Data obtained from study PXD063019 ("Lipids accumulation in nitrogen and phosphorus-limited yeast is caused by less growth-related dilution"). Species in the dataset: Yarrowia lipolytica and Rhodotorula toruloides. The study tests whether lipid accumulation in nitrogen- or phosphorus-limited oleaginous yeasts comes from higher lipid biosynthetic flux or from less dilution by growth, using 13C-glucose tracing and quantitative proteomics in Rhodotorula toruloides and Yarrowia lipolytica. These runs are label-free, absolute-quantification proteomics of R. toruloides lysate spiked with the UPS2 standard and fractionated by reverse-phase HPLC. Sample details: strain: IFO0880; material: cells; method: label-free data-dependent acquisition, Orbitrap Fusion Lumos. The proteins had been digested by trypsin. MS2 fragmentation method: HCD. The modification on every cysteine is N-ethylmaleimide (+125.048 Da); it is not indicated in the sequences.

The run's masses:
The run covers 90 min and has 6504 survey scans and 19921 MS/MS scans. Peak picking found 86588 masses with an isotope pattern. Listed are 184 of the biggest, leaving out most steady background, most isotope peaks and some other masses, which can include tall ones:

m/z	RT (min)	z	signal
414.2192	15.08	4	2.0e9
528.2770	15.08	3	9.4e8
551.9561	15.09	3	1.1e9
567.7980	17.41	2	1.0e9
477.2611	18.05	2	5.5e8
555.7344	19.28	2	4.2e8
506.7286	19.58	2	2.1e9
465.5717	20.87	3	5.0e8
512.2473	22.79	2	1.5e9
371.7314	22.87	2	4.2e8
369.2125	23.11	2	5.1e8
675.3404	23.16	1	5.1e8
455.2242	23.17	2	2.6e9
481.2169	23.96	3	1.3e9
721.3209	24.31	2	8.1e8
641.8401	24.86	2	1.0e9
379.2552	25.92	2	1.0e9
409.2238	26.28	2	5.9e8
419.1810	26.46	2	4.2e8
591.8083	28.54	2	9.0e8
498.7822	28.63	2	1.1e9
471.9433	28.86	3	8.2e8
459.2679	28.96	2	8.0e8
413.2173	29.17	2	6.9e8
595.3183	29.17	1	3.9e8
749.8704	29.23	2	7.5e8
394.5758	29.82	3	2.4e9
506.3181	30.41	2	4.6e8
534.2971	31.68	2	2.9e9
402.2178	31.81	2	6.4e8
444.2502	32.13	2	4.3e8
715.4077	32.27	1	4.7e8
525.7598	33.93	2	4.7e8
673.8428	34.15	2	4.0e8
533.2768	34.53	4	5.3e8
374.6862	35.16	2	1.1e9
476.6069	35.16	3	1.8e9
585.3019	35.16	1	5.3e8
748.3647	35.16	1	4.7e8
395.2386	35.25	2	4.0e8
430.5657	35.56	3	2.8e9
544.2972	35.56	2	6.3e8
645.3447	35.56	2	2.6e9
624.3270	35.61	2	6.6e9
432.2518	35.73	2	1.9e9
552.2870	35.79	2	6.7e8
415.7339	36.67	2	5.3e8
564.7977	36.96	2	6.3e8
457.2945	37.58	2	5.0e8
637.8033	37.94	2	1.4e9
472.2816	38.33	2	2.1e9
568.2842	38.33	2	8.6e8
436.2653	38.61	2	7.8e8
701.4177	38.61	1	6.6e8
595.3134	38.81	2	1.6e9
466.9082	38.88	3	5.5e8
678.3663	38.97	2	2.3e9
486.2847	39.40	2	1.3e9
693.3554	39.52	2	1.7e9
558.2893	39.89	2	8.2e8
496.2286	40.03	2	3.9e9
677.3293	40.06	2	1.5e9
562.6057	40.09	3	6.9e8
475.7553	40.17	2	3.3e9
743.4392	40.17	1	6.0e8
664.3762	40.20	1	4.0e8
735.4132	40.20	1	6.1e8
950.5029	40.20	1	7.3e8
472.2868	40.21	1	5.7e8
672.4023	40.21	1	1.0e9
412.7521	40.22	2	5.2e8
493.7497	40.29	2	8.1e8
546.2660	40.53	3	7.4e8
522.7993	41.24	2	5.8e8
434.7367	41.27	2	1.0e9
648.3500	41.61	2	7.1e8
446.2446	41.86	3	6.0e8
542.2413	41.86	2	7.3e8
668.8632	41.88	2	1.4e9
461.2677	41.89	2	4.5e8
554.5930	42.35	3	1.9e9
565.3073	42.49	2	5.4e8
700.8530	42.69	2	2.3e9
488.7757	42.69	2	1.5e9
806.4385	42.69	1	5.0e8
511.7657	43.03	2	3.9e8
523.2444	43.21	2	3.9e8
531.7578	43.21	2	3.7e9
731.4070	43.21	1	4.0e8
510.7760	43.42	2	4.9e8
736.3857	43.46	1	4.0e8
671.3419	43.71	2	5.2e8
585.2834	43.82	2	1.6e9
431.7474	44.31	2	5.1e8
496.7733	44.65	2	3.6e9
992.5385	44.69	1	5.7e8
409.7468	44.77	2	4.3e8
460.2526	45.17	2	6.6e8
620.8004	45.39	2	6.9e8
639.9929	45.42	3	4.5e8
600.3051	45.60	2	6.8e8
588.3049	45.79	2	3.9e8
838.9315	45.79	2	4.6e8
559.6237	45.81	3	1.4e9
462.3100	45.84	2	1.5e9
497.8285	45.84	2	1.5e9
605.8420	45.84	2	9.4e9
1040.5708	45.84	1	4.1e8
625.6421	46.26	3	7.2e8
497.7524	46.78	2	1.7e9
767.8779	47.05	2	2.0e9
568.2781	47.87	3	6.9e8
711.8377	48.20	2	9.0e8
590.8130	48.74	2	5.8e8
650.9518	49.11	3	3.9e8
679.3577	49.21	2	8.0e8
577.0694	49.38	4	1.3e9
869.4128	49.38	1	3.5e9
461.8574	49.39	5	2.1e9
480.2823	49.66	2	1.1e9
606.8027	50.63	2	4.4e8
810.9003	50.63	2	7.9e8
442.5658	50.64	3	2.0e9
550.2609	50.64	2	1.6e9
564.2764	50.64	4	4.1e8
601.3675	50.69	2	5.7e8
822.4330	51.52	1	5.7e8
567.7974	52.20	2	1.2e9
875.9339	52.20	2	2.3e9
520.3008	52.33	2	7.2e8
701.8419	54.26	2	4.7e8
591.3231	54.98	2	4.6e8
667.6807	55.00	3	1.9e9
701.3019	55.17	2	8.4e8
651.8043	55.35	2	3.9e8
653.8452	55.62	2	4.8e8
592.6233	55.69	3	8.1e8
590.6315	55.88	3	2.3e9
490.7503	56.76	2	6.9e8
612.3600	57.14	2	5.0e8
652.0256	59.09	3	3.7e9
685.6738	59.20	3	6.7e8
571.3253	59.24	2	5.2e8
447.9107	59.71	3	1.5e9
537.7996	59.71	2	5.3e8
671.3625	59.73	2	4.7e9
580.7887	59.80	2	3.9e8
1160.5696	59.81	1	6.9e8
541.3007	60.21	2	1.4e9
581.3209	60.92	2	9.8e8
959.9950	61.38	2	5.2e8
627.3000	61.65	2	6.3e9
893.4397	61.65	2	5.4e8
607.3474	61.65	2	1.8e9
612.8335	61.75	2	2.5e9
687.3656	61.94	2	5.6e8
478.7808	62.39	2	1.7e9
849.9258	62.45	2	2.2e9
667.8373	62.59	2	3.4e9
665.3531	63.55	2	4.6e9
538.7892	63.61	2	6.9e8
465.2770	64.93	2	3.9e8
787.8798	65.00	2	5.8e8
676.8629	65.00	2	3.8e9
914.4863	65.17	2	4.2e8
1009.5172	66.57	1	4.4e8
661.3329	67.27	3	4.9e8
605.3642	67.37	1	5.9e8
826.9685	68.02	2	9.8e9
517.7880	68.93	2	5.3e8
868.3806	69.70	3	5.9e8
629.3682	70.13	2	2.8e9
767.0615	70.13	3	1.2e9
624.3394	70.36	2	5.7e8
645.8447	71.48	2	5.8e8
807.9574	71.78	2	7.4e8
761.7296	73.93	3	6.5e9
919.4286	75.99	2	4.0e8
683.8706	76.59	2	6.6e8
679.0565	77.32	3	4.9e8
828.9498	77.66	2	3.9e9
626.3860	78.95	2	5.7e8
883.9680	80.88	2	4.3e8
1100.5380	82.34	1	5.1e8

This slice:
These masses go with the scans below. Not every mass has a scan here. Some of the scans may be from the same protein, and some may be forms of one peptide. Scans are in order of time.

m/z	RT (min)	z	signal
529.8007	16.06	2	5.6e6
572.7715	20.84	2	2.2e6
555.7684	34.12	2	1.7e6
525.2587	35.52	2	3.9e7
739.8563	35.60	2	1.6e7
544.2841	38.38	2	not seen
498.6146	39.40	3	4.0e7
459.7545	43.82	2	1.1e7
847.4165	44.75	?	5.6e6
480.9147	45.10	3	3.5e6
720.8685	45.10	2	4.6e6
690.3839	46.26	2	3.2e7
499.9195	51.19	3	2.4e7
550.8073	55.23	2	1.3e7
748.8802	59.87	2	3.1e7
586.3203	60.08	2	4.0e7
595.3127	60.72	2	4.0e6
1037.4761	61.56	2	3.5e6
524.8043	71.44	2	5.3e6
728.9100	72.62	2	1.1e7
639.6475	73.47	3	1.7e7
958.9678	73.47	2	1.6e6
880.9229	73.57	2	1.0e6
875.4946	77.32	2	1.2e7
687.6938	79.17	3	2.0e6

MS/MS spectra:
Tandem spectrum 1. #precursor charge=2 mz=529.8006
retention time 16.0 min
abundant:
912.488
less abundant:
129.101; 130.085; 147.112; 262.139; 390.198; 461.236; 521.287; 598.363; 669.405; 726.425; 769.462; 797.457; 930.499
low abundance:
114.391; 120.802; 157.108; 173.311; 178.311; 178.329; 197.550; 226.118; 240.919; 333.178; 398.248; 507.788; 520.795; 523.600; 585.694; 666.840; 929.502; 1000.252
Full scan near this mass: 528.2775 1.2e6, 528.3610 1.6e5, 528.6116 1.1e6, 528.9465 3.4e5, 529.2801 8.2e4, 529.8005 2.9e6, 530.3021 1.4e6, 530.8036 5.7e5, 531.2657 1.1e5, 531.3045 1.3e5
Match: RLQTVAGADK
Confidence: 99%
From: UDP-N-acetylglucosamine diphosphorylase (FGENESH: predicted gene_1.634, A0A0K3C7I8)
Assigned peaks:
* 147.112 = y1
* 262.139 = y2
* 333.178 = y3
* 390.198 = y4
* 461.236 = y5
* 398.248 = b3
* 598.363 = b5
* 669.405 = b6
* 726.425 = b7
* 797.457 = b8
* 912.488 = b9
* 129.101 = y1-H2O
* 130.085 = y1-NH3
* 769.462 = a8
* 520.795 = parent-H2O 2+
* 521.287 = parent-NH3 2+

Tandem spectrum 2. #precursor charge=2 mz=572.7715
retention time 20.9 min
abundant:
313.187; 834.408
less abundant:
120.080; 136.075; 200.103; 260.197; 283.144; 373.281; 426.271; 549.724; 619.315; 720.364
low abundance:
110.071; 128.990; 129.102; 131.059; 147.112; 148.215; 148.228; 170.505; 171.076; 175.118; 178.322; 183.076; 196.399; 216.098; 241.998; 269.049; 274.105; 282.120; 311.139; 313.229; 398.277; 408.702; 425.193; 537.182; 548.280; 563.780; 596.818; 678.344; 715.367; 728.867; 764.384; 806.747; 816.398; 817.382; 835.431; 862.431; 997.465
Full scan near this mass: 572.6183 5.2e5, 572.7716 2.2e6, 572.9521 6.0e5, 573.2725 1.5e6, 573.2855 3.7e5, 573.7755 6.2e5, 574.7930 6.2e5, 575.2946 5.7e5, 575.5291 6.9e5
Match: FYNTATQGSR
Confidence: 99%
From: Peptidyl-prolyl cis-trans isomerase (AAT19DRAFT_16575, A0A2T0A3R7)
Assigned peaks:
* 175.118 = y1
* 548.280 = y5
* 619.315 = y6
* 720.364 = y7
* 834.408 = y8
* 997.465 = y9
* 311.139 = b2
* 816.398 = y8-H2O
* 817.382 = y8-NH3
* 408.702 = y8-H2O 2+
* 283.144 = a2
* 120.080 = F immonium
* 136.075 = Y immonium

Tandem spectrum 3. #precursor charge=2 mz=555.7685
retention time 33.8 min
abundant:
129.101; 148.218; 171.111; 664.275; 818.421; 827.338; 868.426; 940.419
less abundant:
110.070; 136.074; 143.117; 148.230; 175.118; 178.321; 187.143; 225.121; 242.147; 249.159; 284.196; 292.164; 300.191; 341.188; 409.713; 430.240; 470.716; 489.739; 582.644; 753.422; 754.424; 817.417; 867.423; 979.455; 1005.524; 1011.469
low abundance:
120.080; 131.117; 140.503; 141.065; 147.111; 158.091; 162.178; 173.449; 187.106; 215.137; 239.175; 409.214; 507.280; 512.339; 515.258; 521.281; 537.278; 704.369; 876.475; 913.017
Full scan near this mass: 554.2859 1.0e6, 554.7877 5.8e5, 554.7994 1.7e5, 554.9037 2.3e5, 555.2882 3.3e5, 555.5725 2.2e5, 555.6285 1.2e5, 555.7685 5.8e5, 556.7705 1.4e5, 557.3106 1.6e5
Match: VALYGTDDEK
Confidence: 80%
From: Pre-mRNA-splicing factor SYF1 (FGENESH: predicted gene_4.98, A0A0K3CGZ9), if the peptide is right
Assigned peaks:
* 147.111 = y1
* 664.275 = y6
* 827.338 = y7
* 940.419 = y8
* 470.716 = y8 2+
* 1011.469 = y9
* 171.111 = b2
* 284.196 = b3
* 129.101 = y1-H2O
* 143.117 = a2
* 136.074 = Y immonium

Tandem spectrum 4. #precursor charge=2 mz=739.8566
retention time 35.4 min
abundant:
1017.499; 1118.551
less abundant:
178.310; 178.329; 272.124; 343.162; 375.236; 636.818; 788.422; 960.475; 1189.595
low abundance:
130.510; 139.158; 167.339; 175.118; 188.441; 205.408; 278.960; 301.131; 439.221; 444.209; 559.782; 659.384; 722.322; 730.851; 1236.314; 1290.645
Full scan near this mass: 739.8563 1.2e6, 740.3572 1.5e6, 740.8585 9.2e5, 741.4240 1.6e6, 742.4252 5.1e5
Match: TSTATGGDENGLLSR
Confidence: 99%
From: Exocyst complex protein EXO70 (FGENESH: predicted gene_3.555, A0A0K3CBH8)
Assigned peaks:
* 175.118 = y1
* 375.236 = y3
* 659.384 = y6
* 788.422 = y7
* 960.475 = y9
* 1017.499 = y10
* 1118.551 = y11
* 559.782 = y11 2+
* 1189.595 = y12
* 1290.645 = y13
* 636.818 = y13-H2O 2+
* 272.124 = b3-H2O
* 343.162 = b4-H2O
* 444.209 = b5-H2O
* 730.851 = parent-H2O 2+

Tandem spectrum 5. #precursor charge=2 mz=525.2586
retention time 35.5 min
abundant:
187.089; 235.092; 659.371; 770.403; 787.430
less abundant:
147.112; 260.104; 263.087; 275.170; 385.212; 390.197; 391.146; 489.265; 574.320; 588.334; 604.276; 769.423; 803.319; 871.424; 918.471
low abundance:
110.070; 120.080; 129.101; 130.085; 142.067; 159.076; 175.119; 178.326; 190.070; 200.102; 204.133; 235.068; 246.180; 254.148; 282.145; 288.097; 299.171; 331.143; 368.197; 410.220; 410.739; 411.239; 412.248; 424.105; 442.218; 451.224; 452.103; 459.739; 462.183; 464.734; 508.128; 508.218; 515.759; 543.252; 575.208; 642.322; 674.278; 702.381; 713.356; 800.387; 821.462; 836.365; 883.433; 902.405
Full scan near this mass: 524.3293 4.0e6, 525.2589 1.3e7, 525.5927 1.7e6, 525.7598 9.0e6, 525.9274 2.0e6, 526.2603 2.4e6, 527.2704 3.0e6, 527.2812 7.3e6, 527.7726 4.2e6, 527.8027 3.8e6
Match: MMQAVVDAGK
Confidence: 99%
From: Acyl-CoA N-acyltransferase (FGENESH: predicted gene_3.40, A0A0K3CA32)
Assigned peaks:
* 147.112 = y1
* 204.133 = y2
* 275.170 = y3
* 390.197 = y4
* 489.265 = y5
* 588.334 = y6
* 659.371 = y7
* 787.430 = y8
* 918.471 = y9
* 459.739 = y9 2+
* 263.087 = b2
* 391.146 = b3
* 462.183 = b4
* 129.101 = y1-H2O
* 130.085 = y1-NH3
* 769.423 = y8-H2O
* 770.403 = y8-NH3
* 385.212 = y8-H2O 2+
* 451.224 = y9-NH3 2+
* 235.092 = a2
* 200.102 = int QA
* 260.104 = int MQ
* 299.171 = int QAV
* 331.143 = int MQA

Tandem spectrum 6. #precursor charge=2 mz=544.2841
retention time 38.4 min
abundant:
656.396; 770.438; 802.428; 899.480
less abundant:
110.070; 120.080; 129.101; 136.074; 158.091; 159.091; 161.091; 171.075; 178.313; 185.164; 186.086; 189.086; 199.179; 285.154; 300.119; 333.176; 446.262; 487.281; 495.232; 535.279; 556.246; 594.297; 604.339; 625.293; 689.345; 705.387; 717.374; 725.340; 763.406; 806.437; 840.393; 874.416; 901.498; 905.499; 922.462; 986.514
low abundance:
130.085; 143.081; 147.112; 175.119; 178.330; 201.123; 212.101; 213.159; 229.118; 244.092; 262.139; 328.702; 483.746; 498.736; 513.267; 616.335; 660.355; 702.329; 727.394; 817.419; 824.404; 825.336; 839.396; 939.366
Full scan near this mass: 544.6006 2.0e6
Match: TSENPLLADK
Confidence: 99%
From: peptidylprolyl isomerase (Rt10032_c13g5062, A0A511KMC5)
Assigned peaks:
* 147.112 = y1
* 262.139 = y2
* 333.176 = y3
* 446.262 = y4
* 656.396 = y6
* 328.702 = y6 2+
* 770.438 = y7
* 899.480 = y8
* 986.514 = y9
* 189.086 = b2
* 129.101 = y1-H2O
* 130.085 = y1-NH3
* 171.075 = b2-H2O
* 300.119 = b3-H2O
* 161.091 = a2
* 535.279 = parent-H2O 2+

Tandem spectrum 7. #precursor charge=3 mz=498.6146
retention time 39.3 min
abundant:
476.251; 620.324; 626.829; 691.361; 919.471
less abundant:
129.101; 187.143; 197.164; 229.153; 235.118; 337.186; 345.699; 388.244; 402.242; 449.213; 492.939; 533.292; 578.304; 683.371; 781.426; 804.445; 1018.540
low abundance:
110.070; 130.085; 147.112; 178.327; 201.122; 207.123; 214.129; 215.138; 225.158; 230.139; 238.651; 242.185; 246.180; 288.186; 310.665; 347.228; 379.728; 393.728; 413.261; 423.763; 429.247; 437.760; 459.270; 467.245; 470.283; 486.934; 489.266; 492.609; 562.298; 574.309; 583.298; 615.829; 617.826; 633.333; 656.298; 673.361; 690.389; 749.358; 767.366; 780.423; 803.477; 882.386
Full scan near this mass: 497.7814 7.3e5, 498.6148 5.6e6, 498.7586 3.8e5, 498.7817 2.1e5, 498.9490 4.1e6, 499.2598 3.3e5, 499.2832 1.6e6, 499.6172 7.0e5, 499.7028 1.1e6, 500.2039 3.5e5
Match: KIPHVDLASGETVK
Confidence: 99%
From: UDP-N-acetylglucosamine diphosphorylase (FGENESH: predicted gene_1.634, A0A0K3C7I8)
Assigned peaks:
* 147.112 = y1
* 246.180 = y2
* 347.228 = y3
* 533.292 = y5
* 620.324 = y6
* 310.665 = y6 2+
* 691.361 = y7
* 804.445 = y8
* 919.471 = y9
* 1018.540 = y10
* 578.304 = y11 2+
* 626.829 = y12 2+
* 683.371 = y13 2+
* 242.185 = b2
* 238.651 = b4 2+
* 288.186 = b5 2+
* 690.389 = b6
* 345.699 = b6 2+
* 803.477 = b7
* 402.242 = b7 2+
* 437.760 = b8 2+
* 574.309 = b11 2+
* 129.101 = y1-H2O
* 130.085 = y1-NH3
* 229.153 = y2-NH3
* 617.826 = y12-H2O 2+
* 225.158 = b2-NH3
* 459.270 = b4-NH3
* 230.139 = b4-NH3 2+
* 673.361 = b6-NH3
* 337.186 = b6-NH3 2+
* 393.728 = b7-NH3 2+
* 429.247 = b8-NH3 2+
* 615.829 = b12-H2O 2+
* 492.609 = parent-H2O 3+
* 492.939 = parent-NH3 3+
* 201.122 = int TV
* 207.123 = int PH-CO
* 235.118 = int PH
* 449.213 = int PHVD
* 562.298 = int PHVDL
* 633.333 = int PHVDLA
* 110.070 = H immonium

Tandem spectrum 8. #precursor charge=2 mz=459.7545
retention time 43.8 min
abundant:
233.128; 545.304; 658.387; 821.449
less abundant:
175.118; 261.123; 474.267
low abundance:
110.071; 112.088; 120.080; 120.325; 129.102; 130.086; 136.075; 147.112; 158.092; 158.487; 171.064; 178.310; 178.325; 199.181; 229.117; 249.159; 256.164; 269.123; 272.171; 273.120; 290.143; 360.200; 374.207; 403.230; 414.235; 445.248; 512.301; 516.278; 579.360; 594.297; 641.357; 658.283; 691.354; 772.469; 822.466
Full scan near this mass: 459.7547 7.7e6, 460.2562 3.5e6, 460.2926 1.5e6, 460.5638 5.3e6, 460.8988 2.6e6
Match: PYLAAIDR
Confidence: 99%
From: Exocyst complex protein EXO70 (FGENESH: predicted gene_3.555, A0A0K3CBH8)
Assigned peaks:
* 175.118 = y1
* 290.143 = y2
* 403.230 = y3
* 474.267 = y4
* 545.304 = y5
* 658.387 = y6
* 821.449 = y7
* 261.123 = b2
* 374.207 = b3
* 445.248 = b4
* 516.278 = b5
* 158.092 = y1-NH3
* 273.120 = y2-NH3
* 641.357 = y6-NH3
* 233.128 = a2
* 229.117 = int ID
* 256.164 = int LAA
* 112.088 = R-NH3 immonium
* 136.075 = Y immonium

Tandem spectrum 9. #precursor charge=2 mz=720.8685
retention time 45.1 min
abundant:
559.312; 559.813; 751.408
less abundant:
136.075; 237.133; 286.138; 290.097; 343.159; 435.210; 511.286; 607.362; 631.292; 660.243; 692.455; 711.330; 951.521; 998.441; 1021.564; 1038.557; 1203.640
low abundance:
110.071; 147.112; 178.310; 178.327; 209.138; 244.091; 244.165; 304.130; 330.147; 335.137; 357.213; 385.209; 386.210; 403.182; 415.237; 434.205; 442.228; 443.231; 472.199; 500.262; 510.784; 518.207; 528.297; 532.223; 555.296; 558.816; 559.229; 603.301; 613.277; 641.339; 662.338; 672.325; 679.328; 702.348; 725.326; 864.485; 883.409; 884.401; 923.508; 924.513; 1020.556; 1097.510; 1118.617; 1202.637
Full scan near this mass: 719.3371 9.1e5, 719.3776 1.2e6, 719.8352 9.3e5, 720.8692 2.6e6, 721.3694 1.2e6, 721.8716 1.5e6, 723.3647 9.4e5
Match: SSDLSSLPGAEHLK
Confidence: 90%
From: Peptidyl-prolyl cis-trans isomerase (AAT19DRAFT_16575, A0A2T0A3R7)
Assigned peaks:
* 147.112 = y1
* 751.408 = y7
* 864.485 = y8
* 951.521 = y9
* 1038.557 = y10
* 290.097 = b3
* 403.182 = b4
* 1020.556 = y10-H2O
* 510.784 = y10-H2O 2+
* 472.199 = b5-H2O
* 559.229 = b6-H2O
* 672.325 = b7-H2O
* 385.209 = int SSLP
* 110.071 = H immonium

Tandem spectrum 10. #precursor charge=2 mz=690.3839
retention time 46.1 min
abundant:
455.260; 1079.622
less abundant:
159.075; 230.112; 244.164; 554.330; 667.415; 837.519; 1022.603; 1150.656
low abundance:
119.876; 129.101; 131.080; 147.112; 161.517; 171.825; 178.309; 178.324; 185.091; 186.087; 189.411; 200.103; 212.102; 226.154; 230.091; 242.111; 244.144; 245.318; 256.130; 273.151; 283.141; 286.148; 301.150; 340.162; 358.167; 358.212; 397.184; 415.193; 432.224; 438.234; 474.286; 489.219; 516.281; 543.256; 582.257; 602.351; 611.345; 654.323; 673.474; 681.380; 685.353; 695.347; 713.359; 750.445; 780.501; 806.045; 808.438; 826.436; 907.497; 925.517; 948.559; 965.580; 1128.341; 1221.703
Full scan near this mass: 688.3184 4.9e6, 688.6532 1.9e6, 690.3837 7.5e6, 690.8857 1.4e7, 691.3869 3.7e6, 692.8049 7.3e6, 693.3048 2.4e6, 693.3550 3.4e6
Match: SAAAGGQGLLVPNPK
Confidence: 99%
From: Chromatin modification-related protein (Rt10032_c01g0017, A0A511K6M7)
Assigned peaks:
* 147.112 = y1
* 244.164 = y2
* 358.212 = y3
* 455.260 = y4
* 554.330 = y5
* 667.415 = y6
* 780.501 = y7
* 837.519 = y8
* 965.580 = y9
* 1022.603 = y10
* 1079.622 = y11
* 1150.656 = y12
* 1221.703 = y13
* 611.345 = y13 2+
* 159.075 = b2
* 230.112 = b3
* 301.150 = b4
* 358.167 = b5
* 415.193 = b6
* 543.256 = b7
* 713.359 = b9
* 826.436 = b10
* 925.517 = b11
* 129.101 = y1-H2O
* 226.154 = y2-H2O
* 438.234 = y4-NH3
* 948.559 = y9-NH3
* 212.102 = b3-H2O
* 283.141 = b4-H2O
* 340.162 = b5-H2O
* 397.184 = b6-H2O
* 582.257 = b8-H2O
* 695.347 = b9-H2O
* 808.438 = b10-H2O
* 907.497 = b11-H2O
* 131.080 = a2
* 681.380 = parent-H2O 2+
* 186.087 = int GQ
* 200.103 = int AAG

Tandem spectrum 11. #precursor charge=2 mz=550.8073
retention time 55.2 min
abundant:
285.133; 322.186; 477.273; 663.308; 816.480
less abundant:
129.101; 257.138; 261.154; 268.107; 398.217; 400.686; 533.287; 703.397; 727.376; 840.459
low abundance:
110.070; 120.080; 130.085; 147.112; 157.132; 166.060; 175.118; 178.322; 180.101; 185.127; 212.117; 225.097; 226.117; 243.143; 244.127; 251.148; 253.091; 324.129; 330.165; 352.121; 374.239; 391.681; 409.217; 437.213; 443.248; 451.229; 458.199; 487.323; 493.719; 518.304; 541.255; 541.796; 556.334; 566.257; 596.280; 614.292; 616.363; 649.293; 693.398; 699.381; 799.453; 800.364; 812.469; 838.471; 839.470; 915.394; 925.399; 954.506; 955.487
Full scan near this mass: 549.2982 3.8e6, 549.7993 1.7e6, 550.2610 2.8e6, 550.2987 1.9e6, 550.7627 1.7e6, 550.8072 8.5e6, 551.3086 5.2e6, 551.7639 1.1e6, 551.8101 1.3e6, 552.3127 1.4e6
Match: FHLSELINK
Confidence: 99%
From: Ribosome biogenesis protein YTM1 (YTM1, A0A511KDF0)
Assigned peaks:
* 147.112 = y1
* 261.154 = y2
* 374.239 = y3
* 487.323 = y4
* 616.363 = y5
* 703.397 = y6
* 816.480 = y7
* 477.273 = y8 2+
* 285.133 = b2
* 398.217 = b3
* 614.292 = b5
* 727.376 = b6
* 840.459 = b7
* 954.506 = b8
* 129.101 = y1-H2O
* 130.085 = y1-NH3
* 243.143 = y2-H2O
* 244.127 = y2-NH3
* 799.453 = y7-NH3
* 596.280 = b5-H2O
* 257.138 = a2
* 699.381 = a6
* 812.469 = a7
* 251.148 = int HL
* 330.165 = int LSE
* 443.248 = int LSEL
* 110.070 = H immonium
* 120.080 = F immonium

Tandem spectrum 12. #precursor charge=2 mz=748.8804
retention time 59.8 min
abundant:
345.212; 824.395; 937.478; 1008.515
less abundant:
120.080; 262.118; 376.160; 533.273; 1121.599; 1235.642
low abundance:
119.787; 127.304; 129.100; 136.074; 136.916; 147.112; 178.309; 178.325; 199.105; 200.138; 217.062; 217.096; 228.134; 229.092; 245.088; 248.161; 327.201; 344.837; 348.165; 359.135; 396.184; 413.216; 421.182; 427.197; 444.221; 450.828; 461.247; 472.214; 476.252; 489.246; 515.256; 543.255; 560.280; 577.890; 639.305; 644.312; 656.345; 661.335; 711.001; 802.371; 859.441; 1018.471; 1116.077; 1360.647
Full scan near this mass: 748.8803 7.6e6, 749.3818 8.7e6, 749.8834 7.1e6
Match: FNNLALYQGMPTK
Confidence: 99%
From: peptidylprolyl isomerase (Rt10032_c13g5062, A0A511KMC5)
Assigned peaks:
* 147.112 = y1
* 248.161 = y2
* 345.212 = y3
* 476.252 = y4
* 533.273 = y5
* 661.335 = y6
* 824.395 = y7
* 937.478 = y8
* 1008.515 = y9
* 1121.599 = y10
* 1235.642 = y11
* 262.118 = b2
* 376.160 = b3
* 489.246 = b4
* 560.280 = b5
* 129.100 = y1-H2O
* 327.201 = y3-H2O
* 245.088 = b2-NH3
* 359.135 = b3-NH3
* 472.214 = b4-NH3
* 543.255 = b5-NH3
* 348.165 = a3
* 461.247 = a4
* 199.105 = int PT
* 200.138 = int NL-CO
* 228.134 = int NL
* 229.092 = int NN
* 413.216 = int NNLA
* 120.080 = F immonium
* 136.074 = Y immonium

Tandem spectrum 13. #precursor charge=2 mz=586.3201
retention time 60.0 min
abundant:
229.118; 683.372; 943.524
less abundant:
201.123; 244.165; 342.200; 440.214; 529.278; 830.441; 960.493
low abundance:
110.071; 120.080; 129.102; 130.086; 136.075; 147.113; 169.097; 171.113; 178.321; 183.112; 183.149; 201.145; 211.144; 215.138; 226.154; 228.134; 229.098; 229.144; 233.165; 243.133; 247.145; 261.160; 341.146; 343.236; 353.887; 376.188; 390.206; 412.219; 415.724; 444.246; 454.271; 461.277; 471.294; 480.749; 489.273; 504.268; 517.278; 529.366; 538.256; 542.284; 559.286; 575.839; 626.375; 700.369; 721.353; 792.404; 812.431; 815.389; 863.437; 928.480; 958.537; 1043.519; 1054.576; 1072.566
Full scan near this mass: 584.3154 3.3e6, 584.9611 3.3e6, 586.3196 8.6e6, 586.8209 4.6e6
Match: VELFPDQVPK
Confidence: 99%
From: peptidylprolyl isomerase (Rt10032_c13g5062, A0A511KMC5)
Assigned peaks:
* 147.113 = y1
* 244.165 = y2
* 343.236 = y3
* 471.294 = y4
* 683.372 = y6
* 830.441 = y7
* 415.724 = y7 2+
* 943.524 = y8
* 1072.566 = y9
* 229.118 = b2
* 342.200 = b3
* 489.273 = b4
* 928.480 = b8
* 129.102 = y1-H2O
* 130.086 = y1-NH3
* 226.154 = y2-H2O
* 454.271 = y4-NH3
* 812.431 = y7-H2O
* 201.123 = a2
* 461.277 = a4
* 215.138 = int EL-CO
* 228.134 = int QV
* 233.165 = int LF-CO
* 243.133 = int EL
* 261.160 = int LF
* 341.146 = int PDQ
* 440.214 = int PDQV
* 120.080 = F immonium

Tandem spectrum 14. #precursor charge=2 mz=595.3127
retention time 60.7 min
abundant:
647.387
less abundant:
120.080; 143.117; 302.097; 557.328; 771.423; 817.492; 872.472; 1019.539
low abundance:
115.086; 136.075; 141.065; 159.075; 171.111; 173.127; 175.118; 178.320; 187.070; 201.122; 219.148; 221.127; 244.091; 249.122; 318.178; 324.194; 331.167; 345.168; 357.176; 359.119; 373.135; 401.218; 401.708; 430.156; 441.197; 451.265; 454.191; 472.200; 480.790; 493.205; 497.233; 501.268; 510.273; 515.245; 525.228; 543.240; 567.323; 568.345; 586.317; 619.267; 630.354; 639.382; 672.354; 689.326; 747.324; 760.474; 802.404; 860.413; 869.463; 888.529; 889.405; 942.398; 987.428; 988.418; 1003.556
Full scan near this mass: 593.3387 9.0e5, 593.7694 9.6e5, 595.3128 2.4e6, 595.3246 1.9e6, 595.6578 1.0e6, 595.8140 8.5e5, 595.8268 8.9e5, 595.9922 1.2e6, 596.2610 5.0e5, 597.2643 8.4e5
Match: ADDAGLPVYLR
Confidence: 99%
From: Acyl-CoA N-acyltransferase (FGENESH: predicted gene_3.40, A0A0K3CA32)
Assigned peaks:
* 175.118 = y1
* 451.265 = y3
* 647.387 = y5
* 324.194 = y5 2+
* 760.474 = y6
* 817.492 = y7
* 888.529 = y8
* 1003.556 = y9
* 187.070 = b2
* 302.097 = b3
* 373.135 = b4
* 430.156 = b5
* 543.240 = b6
* 630.354 = y5-NH3
* 525.228 = b6-H2O
* 159.075 = a2
* 515.245 = a6
* 143.117 = int GL-CO
* 171.111 = int GL
* 244.091 = int DAG
* 357.176 = int DAGL
* 359.119 = int DDAG
* 136.075 = Y immonium

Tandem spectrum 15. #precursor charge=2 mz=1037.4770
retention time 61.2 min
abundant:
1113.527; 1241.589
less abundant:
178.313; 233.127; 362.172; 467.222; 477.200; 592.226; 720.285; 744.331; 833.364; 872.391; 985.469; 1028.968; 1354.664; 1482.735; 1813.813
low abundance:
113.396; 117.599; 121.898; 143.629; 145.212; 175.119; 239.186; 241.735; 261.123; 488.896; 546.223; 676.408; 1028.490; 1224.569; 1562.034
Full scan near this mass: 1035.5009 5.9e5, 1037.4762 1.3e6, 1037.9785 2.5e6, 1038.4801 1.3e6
Match: PYTDDQIQQLQNYYER
Confidence: 99%
From: glucan 1,3-beta-glucosidase (RHTO0S_10e06942g, A0A061BE37)
Assigned peaks:
* 175.119 = y1
* 467.222 = y3
* 744.331 = y5
* 872.391 = y6
* 985.469 = y7
* 1113.527 = y8
* 1241.589 = y9
* 1354.664 = y10
* 1482.735 = y11
* 1813.813 = y14
* 261.123 = b2
* 362.172 = b3
* 477.200 = b4
* 592.226 = b5
* 720.285 = b6
* 833.364 = b7
* 1224.569 = y9-NH3
* 233.127 = a2
* 1028.490 = parent-H2O 2+
* 1028.968 = parent-NH3 2+

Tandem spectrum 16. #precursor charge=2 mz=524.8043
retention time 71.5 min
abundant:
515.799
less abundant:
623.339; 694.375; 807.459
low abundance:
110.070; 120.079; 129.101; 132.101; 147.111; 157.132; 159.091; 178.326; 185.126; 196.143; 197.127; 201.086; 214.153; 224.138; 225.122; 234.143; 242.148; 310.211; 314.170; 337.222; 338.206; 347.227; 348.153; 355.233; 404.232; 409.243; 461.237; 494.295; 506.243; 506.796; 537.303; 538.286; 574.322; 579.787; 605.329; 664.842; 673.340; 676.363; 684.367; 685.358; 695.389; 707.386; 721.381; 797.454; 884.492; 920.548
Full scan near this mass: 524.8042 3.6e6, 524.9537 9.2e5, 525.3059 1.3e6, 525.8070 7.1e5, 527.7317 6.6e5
Match: QLLAEFLSK
Confidence: 99%
From: TERF2-interacting telomeric protein 1 Myb domain-containing protein (AAT19DRAFT_15453, A0A2T0A7J1)
Assigned peaks:
* 147.111 = y1
* 234.143 = y2
* 347.227 = y3
* 494.295 = y4
* 623.339 = y5
* 694.375 = y6
* 807.459 = y7
* 404.232 = y7 2+
* 920.548 = y8
* 242.148 = b2
* 355.233 = b3
* 129.101 = y1-H2O
* 605.329 = y5-H2O
* 676.363 = y6-H2O
* 224.138 = b2-H2O
* 225.122 = b2-NH3
* 337.222 = b3-H2O
* 338.206 = b3-NH3
* 409.243 = b4-NH3
* 537.303 = b5-H2O
* 538.286 = b5-NH3
* 684.367 = b6-H2O
* 685.358 = b6-NH3
* 797.454 = b7-H2O
* 884.492 = b8-H2O
* 214.153 = a2
* 515.799 = parent-H2O 2+
* 157.132 = int LA-CO
* 185.126 = int LA
* 201.086 = int AE
* 314.170 = int LAE
* 348.153 = int AEF
* 461.237 = int LAEF
* 120.079 = F immonium

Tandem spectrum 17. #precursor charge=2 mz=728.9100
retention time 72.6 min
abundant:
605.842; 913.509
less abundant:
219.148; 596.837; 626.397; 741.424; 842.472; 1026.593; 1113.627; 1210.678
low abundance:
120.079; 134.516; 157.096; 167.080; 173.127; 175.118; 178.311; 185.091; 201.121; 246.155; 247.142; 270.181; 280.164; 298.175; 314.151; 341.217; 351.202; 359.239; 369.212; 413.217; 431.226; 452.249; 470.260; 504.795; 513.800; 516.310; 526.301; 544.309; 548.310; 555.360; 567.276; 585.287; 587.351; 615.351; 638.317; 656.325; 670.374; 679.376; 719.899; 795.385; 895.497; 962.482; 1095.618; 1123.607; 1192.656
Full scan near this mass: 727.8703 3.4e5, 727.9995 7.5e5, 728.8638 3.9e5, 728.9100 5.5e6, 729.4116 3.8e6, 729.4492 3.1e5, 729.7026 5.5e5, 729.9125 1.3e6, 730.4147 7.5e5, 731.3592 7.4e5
Match: VFPSIATDAPVLAR
Confidence: 99%
From: BY PROTMAP: gi|342320983|gb|EGU12921.1| putative Nucleoside-diphosphate-sugar epimerase [Rhodotorula glutinis ATCC 204091] (FGENESH: predicted gene_5.413, A0A0K3CEL5)
Assigned peaks:
* 175.118 = y1
* 246.155 = y2
* 359.239 = y3
* 555.360 = y5
* 626.397 = y6
* 741.424 = y7
* 842.472 = y8
* 913.509 = y9
* 1026.593 = y10
* 513.800 = y10 2+
* 1113.627 = y11
* 1210.678 = y12
* 605.842 = y12 2+
* 679.376 = y13 2+
* 247.142 = b2
* 431.226 = b4
* 544.309 = b5
* 615.351 = b6
* 895.497 = y9-H2O
* 504.795 = y10-H2O 2+
* 1095.618 = y11-H2O
* 548.310 = y11-H2O 2+
* 1192.656 = y12-H2O
* 596.837 = y12-H2O 2+
* 670.374 = y13-H2O 2+
* 413.217 = b4-H2O
* 526.301 = b5-H2O
* 219.148 = a2
* 587.351 = a6
* 719.899 = parent-H2O 2+
* 157.096 = int PS-CO
* 167.080 = int PS-H2O
* 173.127 = int SI-CO
* 185.091 = int PS
* 201.121 = int SI
* 280.164 = int PSI-H2O
* 298.175 = int PSI
* 369.212 = int PSIA
* 470.260 = int PSIAT
* 585.287 = int PSIATD
* 120.079 = F immonium

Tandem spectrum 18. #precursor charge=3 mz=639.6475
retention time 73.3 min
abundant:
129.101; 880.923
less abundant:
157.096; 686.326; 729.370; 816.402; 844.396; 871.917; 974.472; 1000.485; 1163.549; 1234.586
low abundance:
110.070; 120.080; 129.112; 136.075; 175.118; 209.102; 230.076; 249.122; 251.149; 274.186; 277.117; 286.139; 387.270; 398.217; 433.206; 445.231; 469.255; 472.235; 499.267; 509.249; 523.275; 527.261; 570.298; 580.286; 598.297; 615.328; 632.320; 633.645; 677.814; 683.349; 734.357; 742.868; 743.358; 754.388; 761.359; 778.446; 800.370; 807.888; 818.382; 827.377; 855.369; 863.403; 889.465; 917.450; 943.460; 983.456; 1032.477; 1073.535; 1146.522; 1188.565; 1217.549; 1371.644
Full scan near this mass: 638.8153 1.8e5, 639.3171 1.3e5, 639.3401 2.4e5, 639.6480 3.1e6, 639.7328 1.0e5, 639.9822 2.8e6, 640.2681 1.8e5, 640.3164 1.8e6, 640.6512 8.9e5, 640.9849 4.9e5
Match: GVEFIHAYGVDNCLVR
Confidence: 99%
From: UDP-N-acetylglucosamine diphosphorylase (FGENESH: predicted gene_1.634, A0A0K3C7I8)
Assigned peaks:
* 175.118 = y1
* 274.186 = y2
* 387.270 = y3
* 615.328 = y4
* 729.370 = y5
* 844.396 = y6
* 943.460 = y7
* 472.235 = y7 2+
* 1000.485 = y8
* 1163.549 = y9
* 1234.586 = y10
* 1371.644 = y11
* 686.326 = y11 2+
* 742.868 = y12 2+
* 816.402 = y13 2+
* 880.923 = y14 2+
* 157.096 = b2
* 286.139 = b3
* 433.206 = b4
* 683.349 = b6
* 754.388 = b7
* 917.450 = b8
* 974.472 = b9
* 1073.535 = b10
* 1188.565 = b11
* 871.917 = b15 2+
* 598.297 = y4-NH3
* 827.377 = y6-NH3
* 983.456 = y8-NH3
* 1146.522 = y9-NH3
* 1217.549 = y10-NH3
* 677.814 = y11-NH3 2+
* 734.357 = y12-NH3 2+
* 807.888 = y13-NH3 2+
* 863.403 = b15-NH3 2+
* 129.101 = a2
* 633.645 = parent-H2O 3+
* 209.102 = int HA
* 230.076 = int DN
* 249.122 = int EF-CO
* 251.149 = int IH
* 277.117 = int EF
* 398.217 = int FIH
* 469.255 = int FIHA
* 527.261 = int EFIH
* 110.070 = H immonium
* 120.080 = F immonium
* 129.112 = R immonium
* 136.075 = Y immonium

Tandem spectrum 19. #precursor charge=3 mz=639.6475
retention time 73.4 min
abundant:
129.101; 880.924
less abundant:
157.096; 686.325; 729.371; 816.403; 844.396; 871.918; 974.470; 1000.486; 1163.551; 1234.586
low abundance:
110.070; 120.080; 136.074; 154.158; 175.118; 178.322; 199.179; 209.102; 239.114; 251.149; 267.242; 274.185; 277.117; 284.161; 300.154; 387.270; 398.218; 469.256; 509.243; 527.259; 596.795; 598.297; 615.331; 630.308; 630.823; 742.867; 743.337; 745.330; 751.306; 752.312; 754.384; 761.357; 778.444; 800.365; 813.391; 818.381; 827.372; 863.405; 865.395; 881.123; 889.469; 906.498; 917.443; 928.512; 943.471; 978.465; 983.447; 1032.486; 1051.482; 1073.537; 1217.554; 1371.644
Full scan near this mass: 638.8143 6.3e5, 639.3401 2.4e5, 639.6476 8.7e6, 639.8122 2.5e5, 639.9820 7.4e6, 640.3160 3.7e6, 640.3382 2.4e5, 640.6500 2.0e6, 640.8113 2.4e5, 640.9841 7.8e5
Same precursor as scan 18 and at about the same time. Shared peaks include scan 18's y8, y9, y10, y11, y11 2+, y12 2+, y13 2+ and y14 2+.
Match: GVEFIHAYGVDNCLVR
Confidence: 99%
From: UDP-N-acetylglucosamine diphosphorylase (FGENESH: predicted gene_1.634, A0A0K3C7I8)
Assigned peaks:
* 175.118 = y1
* 274.185 = y2
* 387.270 = y3
* 615.331 = y4
* 729.371 = y5
* 844.396 = y6
* 943.471 = y7
* 1000.486 = y8
* 1163.551 = y9
* 1234.586 = y10
* 1371.644 = y11
* 686.325 = y11 2+
* 742.867 = y12 2+
* 816.403 = y13 2+
* 880.924 = y14 2+
* 157.096 = b2
* 754.384 = b7
* 917.443 = b8
* 974.470 = b9
* 1073.537 = b10
* 871.918 = b15 2+
* 598.297 = y4-NH3
* 827.372 = y6-NH3
* 983.447 = y8-NH3
* 1217.554 = y10-NH3
* 863.405 = b15-NH3 2+
* 129.101 = a2
* 209.102 = int HA
* 251.149 = int IH
* 277.117 = int EF
* 398.218 = int FIH
* 469.256 = int FIHA
* 527.259 = int EFIH
* 110.070 = H immonium
* 120.080 = F immonium
* 136.074 = Y immonium

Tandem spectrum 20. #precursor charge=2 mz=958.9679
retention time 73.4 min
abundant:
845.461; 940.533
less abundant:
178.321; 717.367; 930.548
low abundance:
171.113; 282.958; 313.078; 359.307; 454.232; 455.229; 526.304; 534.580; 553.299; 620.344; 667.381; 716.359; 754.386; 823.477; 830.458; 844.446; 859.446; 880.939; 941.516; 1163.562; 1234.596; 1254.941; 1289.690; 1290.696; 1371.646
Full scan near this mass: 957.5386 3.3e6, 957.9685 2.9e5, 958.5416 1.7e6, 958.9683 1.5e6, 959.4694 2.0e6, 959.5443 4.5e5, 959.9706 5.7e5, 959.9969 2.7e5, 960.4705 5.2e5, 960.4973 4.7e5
Same neutral mass as scan 18, in a different charge state and at about the same time. Shared peaks include that scan's b7, y9, y10, y11 and y14 2+.
Match: GVEFIHAYGVDNCLVR
Confidence: 90%
From: UDP-N-acetylglucosamine diphosphorylase (FGENESH: predicted gene_1.634, A0A0K3C7I8)
Assigned peaks:
* 1163.562 = y9
* 1234.596 = y10
* 1371.646 = y11
* 880.939 = y14 2+
* 754.386 = b7

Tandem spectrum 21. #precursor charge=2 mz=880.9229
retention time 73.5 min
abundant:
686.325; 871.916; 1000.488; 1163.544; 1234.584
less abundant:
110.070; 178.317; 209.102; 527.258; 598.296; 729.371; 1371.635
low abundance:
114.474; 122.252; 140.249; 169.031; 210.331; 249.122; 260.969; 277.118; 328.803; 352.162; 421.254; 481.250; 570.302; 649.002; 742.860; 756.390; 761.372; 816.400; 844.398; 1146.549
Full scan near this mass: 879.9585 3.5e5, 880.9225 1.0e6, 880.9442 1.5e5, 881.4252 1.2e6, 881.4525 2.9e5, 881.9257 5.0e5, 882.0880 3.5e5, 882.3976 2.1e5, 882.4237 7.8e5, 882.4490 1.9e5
Relative to scan 18, this peptide measures about 156.09 Da lighter. Shared peaks include scan 18's y6, y8, y9, y10, y11, y11 2+, y12 2+ and y13 2+. Shifted by that mass: that scan's b4 to 277.118 (b2 here), b6 to 527.258 (b4 here), b7 to 598.296 (b5 here), b8 to 761.372 (b6 here).
Match: EFIHAYGVDNCLVR
Confidence: 99%
From: UDP-N-acetylglucosamine diphosphorylase (FGENESH: predicted gene_1.634, A0A0K3C7I8)
Assigned peaks:
* 729.371 = y5
* 844.398 = y6
* 1000.488 = y8
* 1163.544 = y9
* 1234.584 = y10
* 1371.635 = y11
* 686.325 = y11 2+
* 742.860 = y12 2+
* 816.400 = y13 2+
* 277.118 = b2
* 527.258 = b4
* 598.296 = b5
* 761.372 = b6
* 249.122 = a2
* 570.302 = a5
* 871.916 = parent-H2O 2+
* 209.102 = int HA
* 110.070 = H immonium

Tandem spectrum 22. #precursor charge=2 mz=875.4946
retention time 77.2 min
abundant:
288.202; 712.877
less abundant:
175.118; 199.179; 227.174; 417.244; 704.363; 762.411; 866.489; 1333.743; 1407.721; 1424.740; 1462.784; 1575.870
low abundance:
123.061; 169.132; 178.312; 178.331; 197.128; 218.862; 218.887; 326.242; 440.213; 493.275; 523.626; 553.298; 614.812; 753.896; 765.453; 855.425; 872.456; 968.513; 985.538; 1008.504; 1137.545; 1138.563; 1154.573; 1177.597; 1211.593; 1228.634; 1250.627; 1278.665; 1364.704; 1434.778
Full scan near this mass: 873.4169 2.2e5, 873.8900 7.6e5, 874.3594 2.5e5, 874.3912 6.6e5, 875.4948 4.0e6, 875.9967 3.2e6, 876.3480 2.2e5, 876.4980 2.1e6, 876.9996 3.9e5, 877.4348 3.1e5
Match: unidentified

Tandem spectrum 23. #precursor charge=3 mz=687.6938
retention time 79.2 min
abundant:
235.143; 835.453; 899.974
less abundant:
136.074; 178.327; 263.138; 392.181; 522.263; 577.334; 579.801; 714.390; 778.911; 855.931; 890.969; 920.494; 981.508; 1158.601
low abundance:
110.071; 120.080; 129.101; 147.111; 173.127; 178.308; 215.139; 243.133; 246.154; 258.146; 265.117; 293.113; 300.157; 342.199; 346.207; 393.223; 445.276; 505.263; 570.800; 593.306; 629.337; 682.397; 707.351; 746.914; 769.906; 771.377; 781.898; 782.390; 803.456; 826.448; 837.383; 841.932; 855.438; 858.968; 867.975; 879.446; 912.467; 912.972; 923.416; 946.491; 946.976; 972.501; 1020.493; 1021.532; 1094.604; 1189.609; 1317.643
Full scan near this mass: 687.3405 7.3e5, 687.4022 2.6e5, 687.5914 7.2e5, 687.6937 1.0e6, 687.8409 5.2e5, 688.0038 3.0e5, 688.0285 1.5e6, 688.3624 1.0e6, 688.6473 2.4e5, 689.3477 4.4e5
Match: VYELEGLVHTPM(+15.99)VPFSVK
Confidence: 99%
From: Phosphoglucomutase 1 (AAT19DRAFT_13711, A0A2T0ACE9)
Assigned peaks:
* 147.111 = y1
* 577.334 = y5
* 920.494 = y8
* 1021.532 = y9
* 1158.601 = y10
* 579.801 = y10 2+
* 629.337 = y11 2+
* 714.390 = y13 2+
* 778.911 = y14 2+
* 835.453 = y15 2+
* 899.974 = y16 2+
* 981.508 = y17 2+
* 263.138 = b2
* 392.181 = b3
* 505.263 = b4
* 129.101 = y1-H2O
* 1094.604 = y10-CH4SO
* 570.800 = y10-H2O 2+
* 746.914 = y14-CH4SO 2+
* 769.906 = y14-H2O 2+
* 803.456 = y15-CH4SO 2+
* 826.448 = y15-H2O 2+
* 867.975 = y16-CH4SO 2+
* 890.969 = y16-H2O 2+
* 972.501 = y17-H2O 2+
* 782.390 = b14-H2O 2+
* 855.931 = b15-H2O 2+
* 235.143 = a2
* 215.139 = int EL-CO
* 243.133 = int EL
* 265.117 = int YE-CO
* 293.113 = int YE
* 300.157 = int LEG
* 110.071 = H immonium
* 120.080 = F immonium
* 136.074 = Y immonium
Apparently also in the isolation window: VALEHGVTMIHPGYGFLSENAEFAR, 4+, precursor 687.09. Ions: y2 246.154, y3 393.223, y4 522.263, y5 593.306, y6 707.351, y8 923.416

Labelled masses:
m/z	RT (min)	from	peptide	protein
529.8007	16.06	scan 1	RLQTVAGADK	UDP-N-acetylglucosamine diphosphorylase (A0A0K3C7I8)
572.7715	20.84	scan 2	FYNTATQGSR	Peptidyl-prolyl cis-trans isomerase (A0A2T0A3R7)
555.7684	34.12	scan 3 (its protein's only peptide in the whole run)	VALYGTDDEK (uncertain)	Pre-mRNA-splicing factor SYF1 (A0A0K3CGZ9), if the peptide is right (rests on one peptide)
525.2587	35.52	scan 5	MMQAVVDAGK	Acyl-CoA N-acyltransferase (A0A0K3CA32)
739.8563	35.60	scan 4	TSTATGGDENGLLSR	Exocyst complex protein EXO70 (A0A0K3CBH8)
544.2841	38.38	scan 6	TSENPLLADK	peptidylprolyl isomerase (A0A511KMC5)
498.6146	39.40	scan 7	KIPHVDLASGETVK	UDP-N-acetylglucosamine diphosphorylase (A0A0K3C7I8)
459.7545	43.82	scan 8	PYLAAIDR	Exocyst complex protein EXO70 (A0A0K3CBH8)
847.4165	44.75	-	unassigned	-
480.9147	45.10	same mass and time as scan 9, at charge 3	SSDLSSLPGAEHLK	Peptidyl-prolyl cis-trans isomerase (A0A2T0A3R7)
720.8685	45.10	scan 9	SSDLSSLPGAEHLK	Peptidyl-prolyl cis-trans isomerase (A0A2T0A3R7)
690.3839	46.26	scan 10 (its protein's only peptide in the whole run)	SAAAGGQGLLVPNPK	Chromatin modification-related protein (A0A511K6M7) (rests on one peptide)
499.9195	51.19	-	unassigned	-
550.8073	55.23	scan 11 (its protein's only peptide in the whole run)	FHLSELINK	YTM1 (rests on one peptide)
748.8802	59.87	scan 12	FNNLALYQGMPTK	peptidylprolyl isomerase (A0A511KMC5)
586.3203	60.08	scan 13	VELFPDQVPK	peptidylprolyl isomerase (A0A511KMC5)
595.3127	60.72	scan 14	ADDAGLPVYLR	Acyl-CoA N-acyltransferase (A0A0K3CA32)
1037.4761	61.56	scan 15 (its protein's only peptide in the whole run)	PYTDDQIQQLQNYYER	glucan 1,3-beta-glucosidase (A0A061BE37) (rests on one peptide)
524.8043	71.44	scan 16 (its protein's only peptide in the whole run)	QLLAEFLSK	TERF2-interacting telomeric protein 1 Myb domain-containing protein (A0A2T0A7J1) (rests on one peptide)
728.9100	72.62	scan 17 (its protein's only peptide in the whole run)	VFPSIATDAPVLAR	BY PROTMAP: gi|342320983|gb|EGU12921.1| putative Nucleoside-diphosphate-sugar epimerase [Rhodotorula glutinis ATCC 204091] (A0A0K3CEL5) (rests on one peptide)
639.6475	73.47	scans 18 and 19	GVEFIHAYGVDNCLVR	UDP-N-acetylglucosamine diphosphorylase (A0A0K3C7I8)
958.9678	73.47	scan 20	GVEFIHAYGVDNCLVR	UDP-N-acetylglucosamine diphosphorylase (A0A0K3C7I8)
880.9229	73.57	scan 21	EFIHAYGVDNCLVR	UDP-N-acetylglucosamine diphosphorylase (A0A0K3C7I8)
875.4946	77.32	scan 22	unassigned	-
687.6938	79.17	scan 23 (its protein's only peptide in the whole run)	VYELEGLVHTPM(+15.99)VPFSVK	Phosphoglucomutase 1 (A0A2T0ACE9) (rests on one peptide)

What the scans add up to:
- Scans 1, 7, 18, 19, 20 and 21: 4 peptides of UDP-N-acetylglucosamine diphosphorylase (FGENESH: predicted gene_1.634, A0A0K3C7I8). These scans cover residues 149-158, 251-266 and 367-380 of its 494 residues.
- Scans 2 and 9: 2 peptides of Peptidyl-prolyl cis-trans isomerase (AAT19DRAFT_16575, A0A2T0A3R7). These scans cover residues 21-30 and 39-52 of its 184 residues.
- Scans 4 and 8: 2 peptides of Exocyst complex protein EXO70 (FGENESH: predicted gene_3.555, A0A0K3CBH8). These scans cover residues 115-122 and 454-468 of its 661 residues.
- Scans 5 and 14: 2 peptides of Acyl-CoA N-acyltransferase (FGENESH: predicted gene_3.40, A0A0K3CA32). These scans cover residues 145-155 and 337-346 of its 396 residues.
- Scans 6, 12 and 13: 3 peptides of peptidylprolyl isomerase (Rt10032_c13g5062, A0A511KMC5). These scans cover residues 434-446, 456-465 and 537-546 of its 677 residues.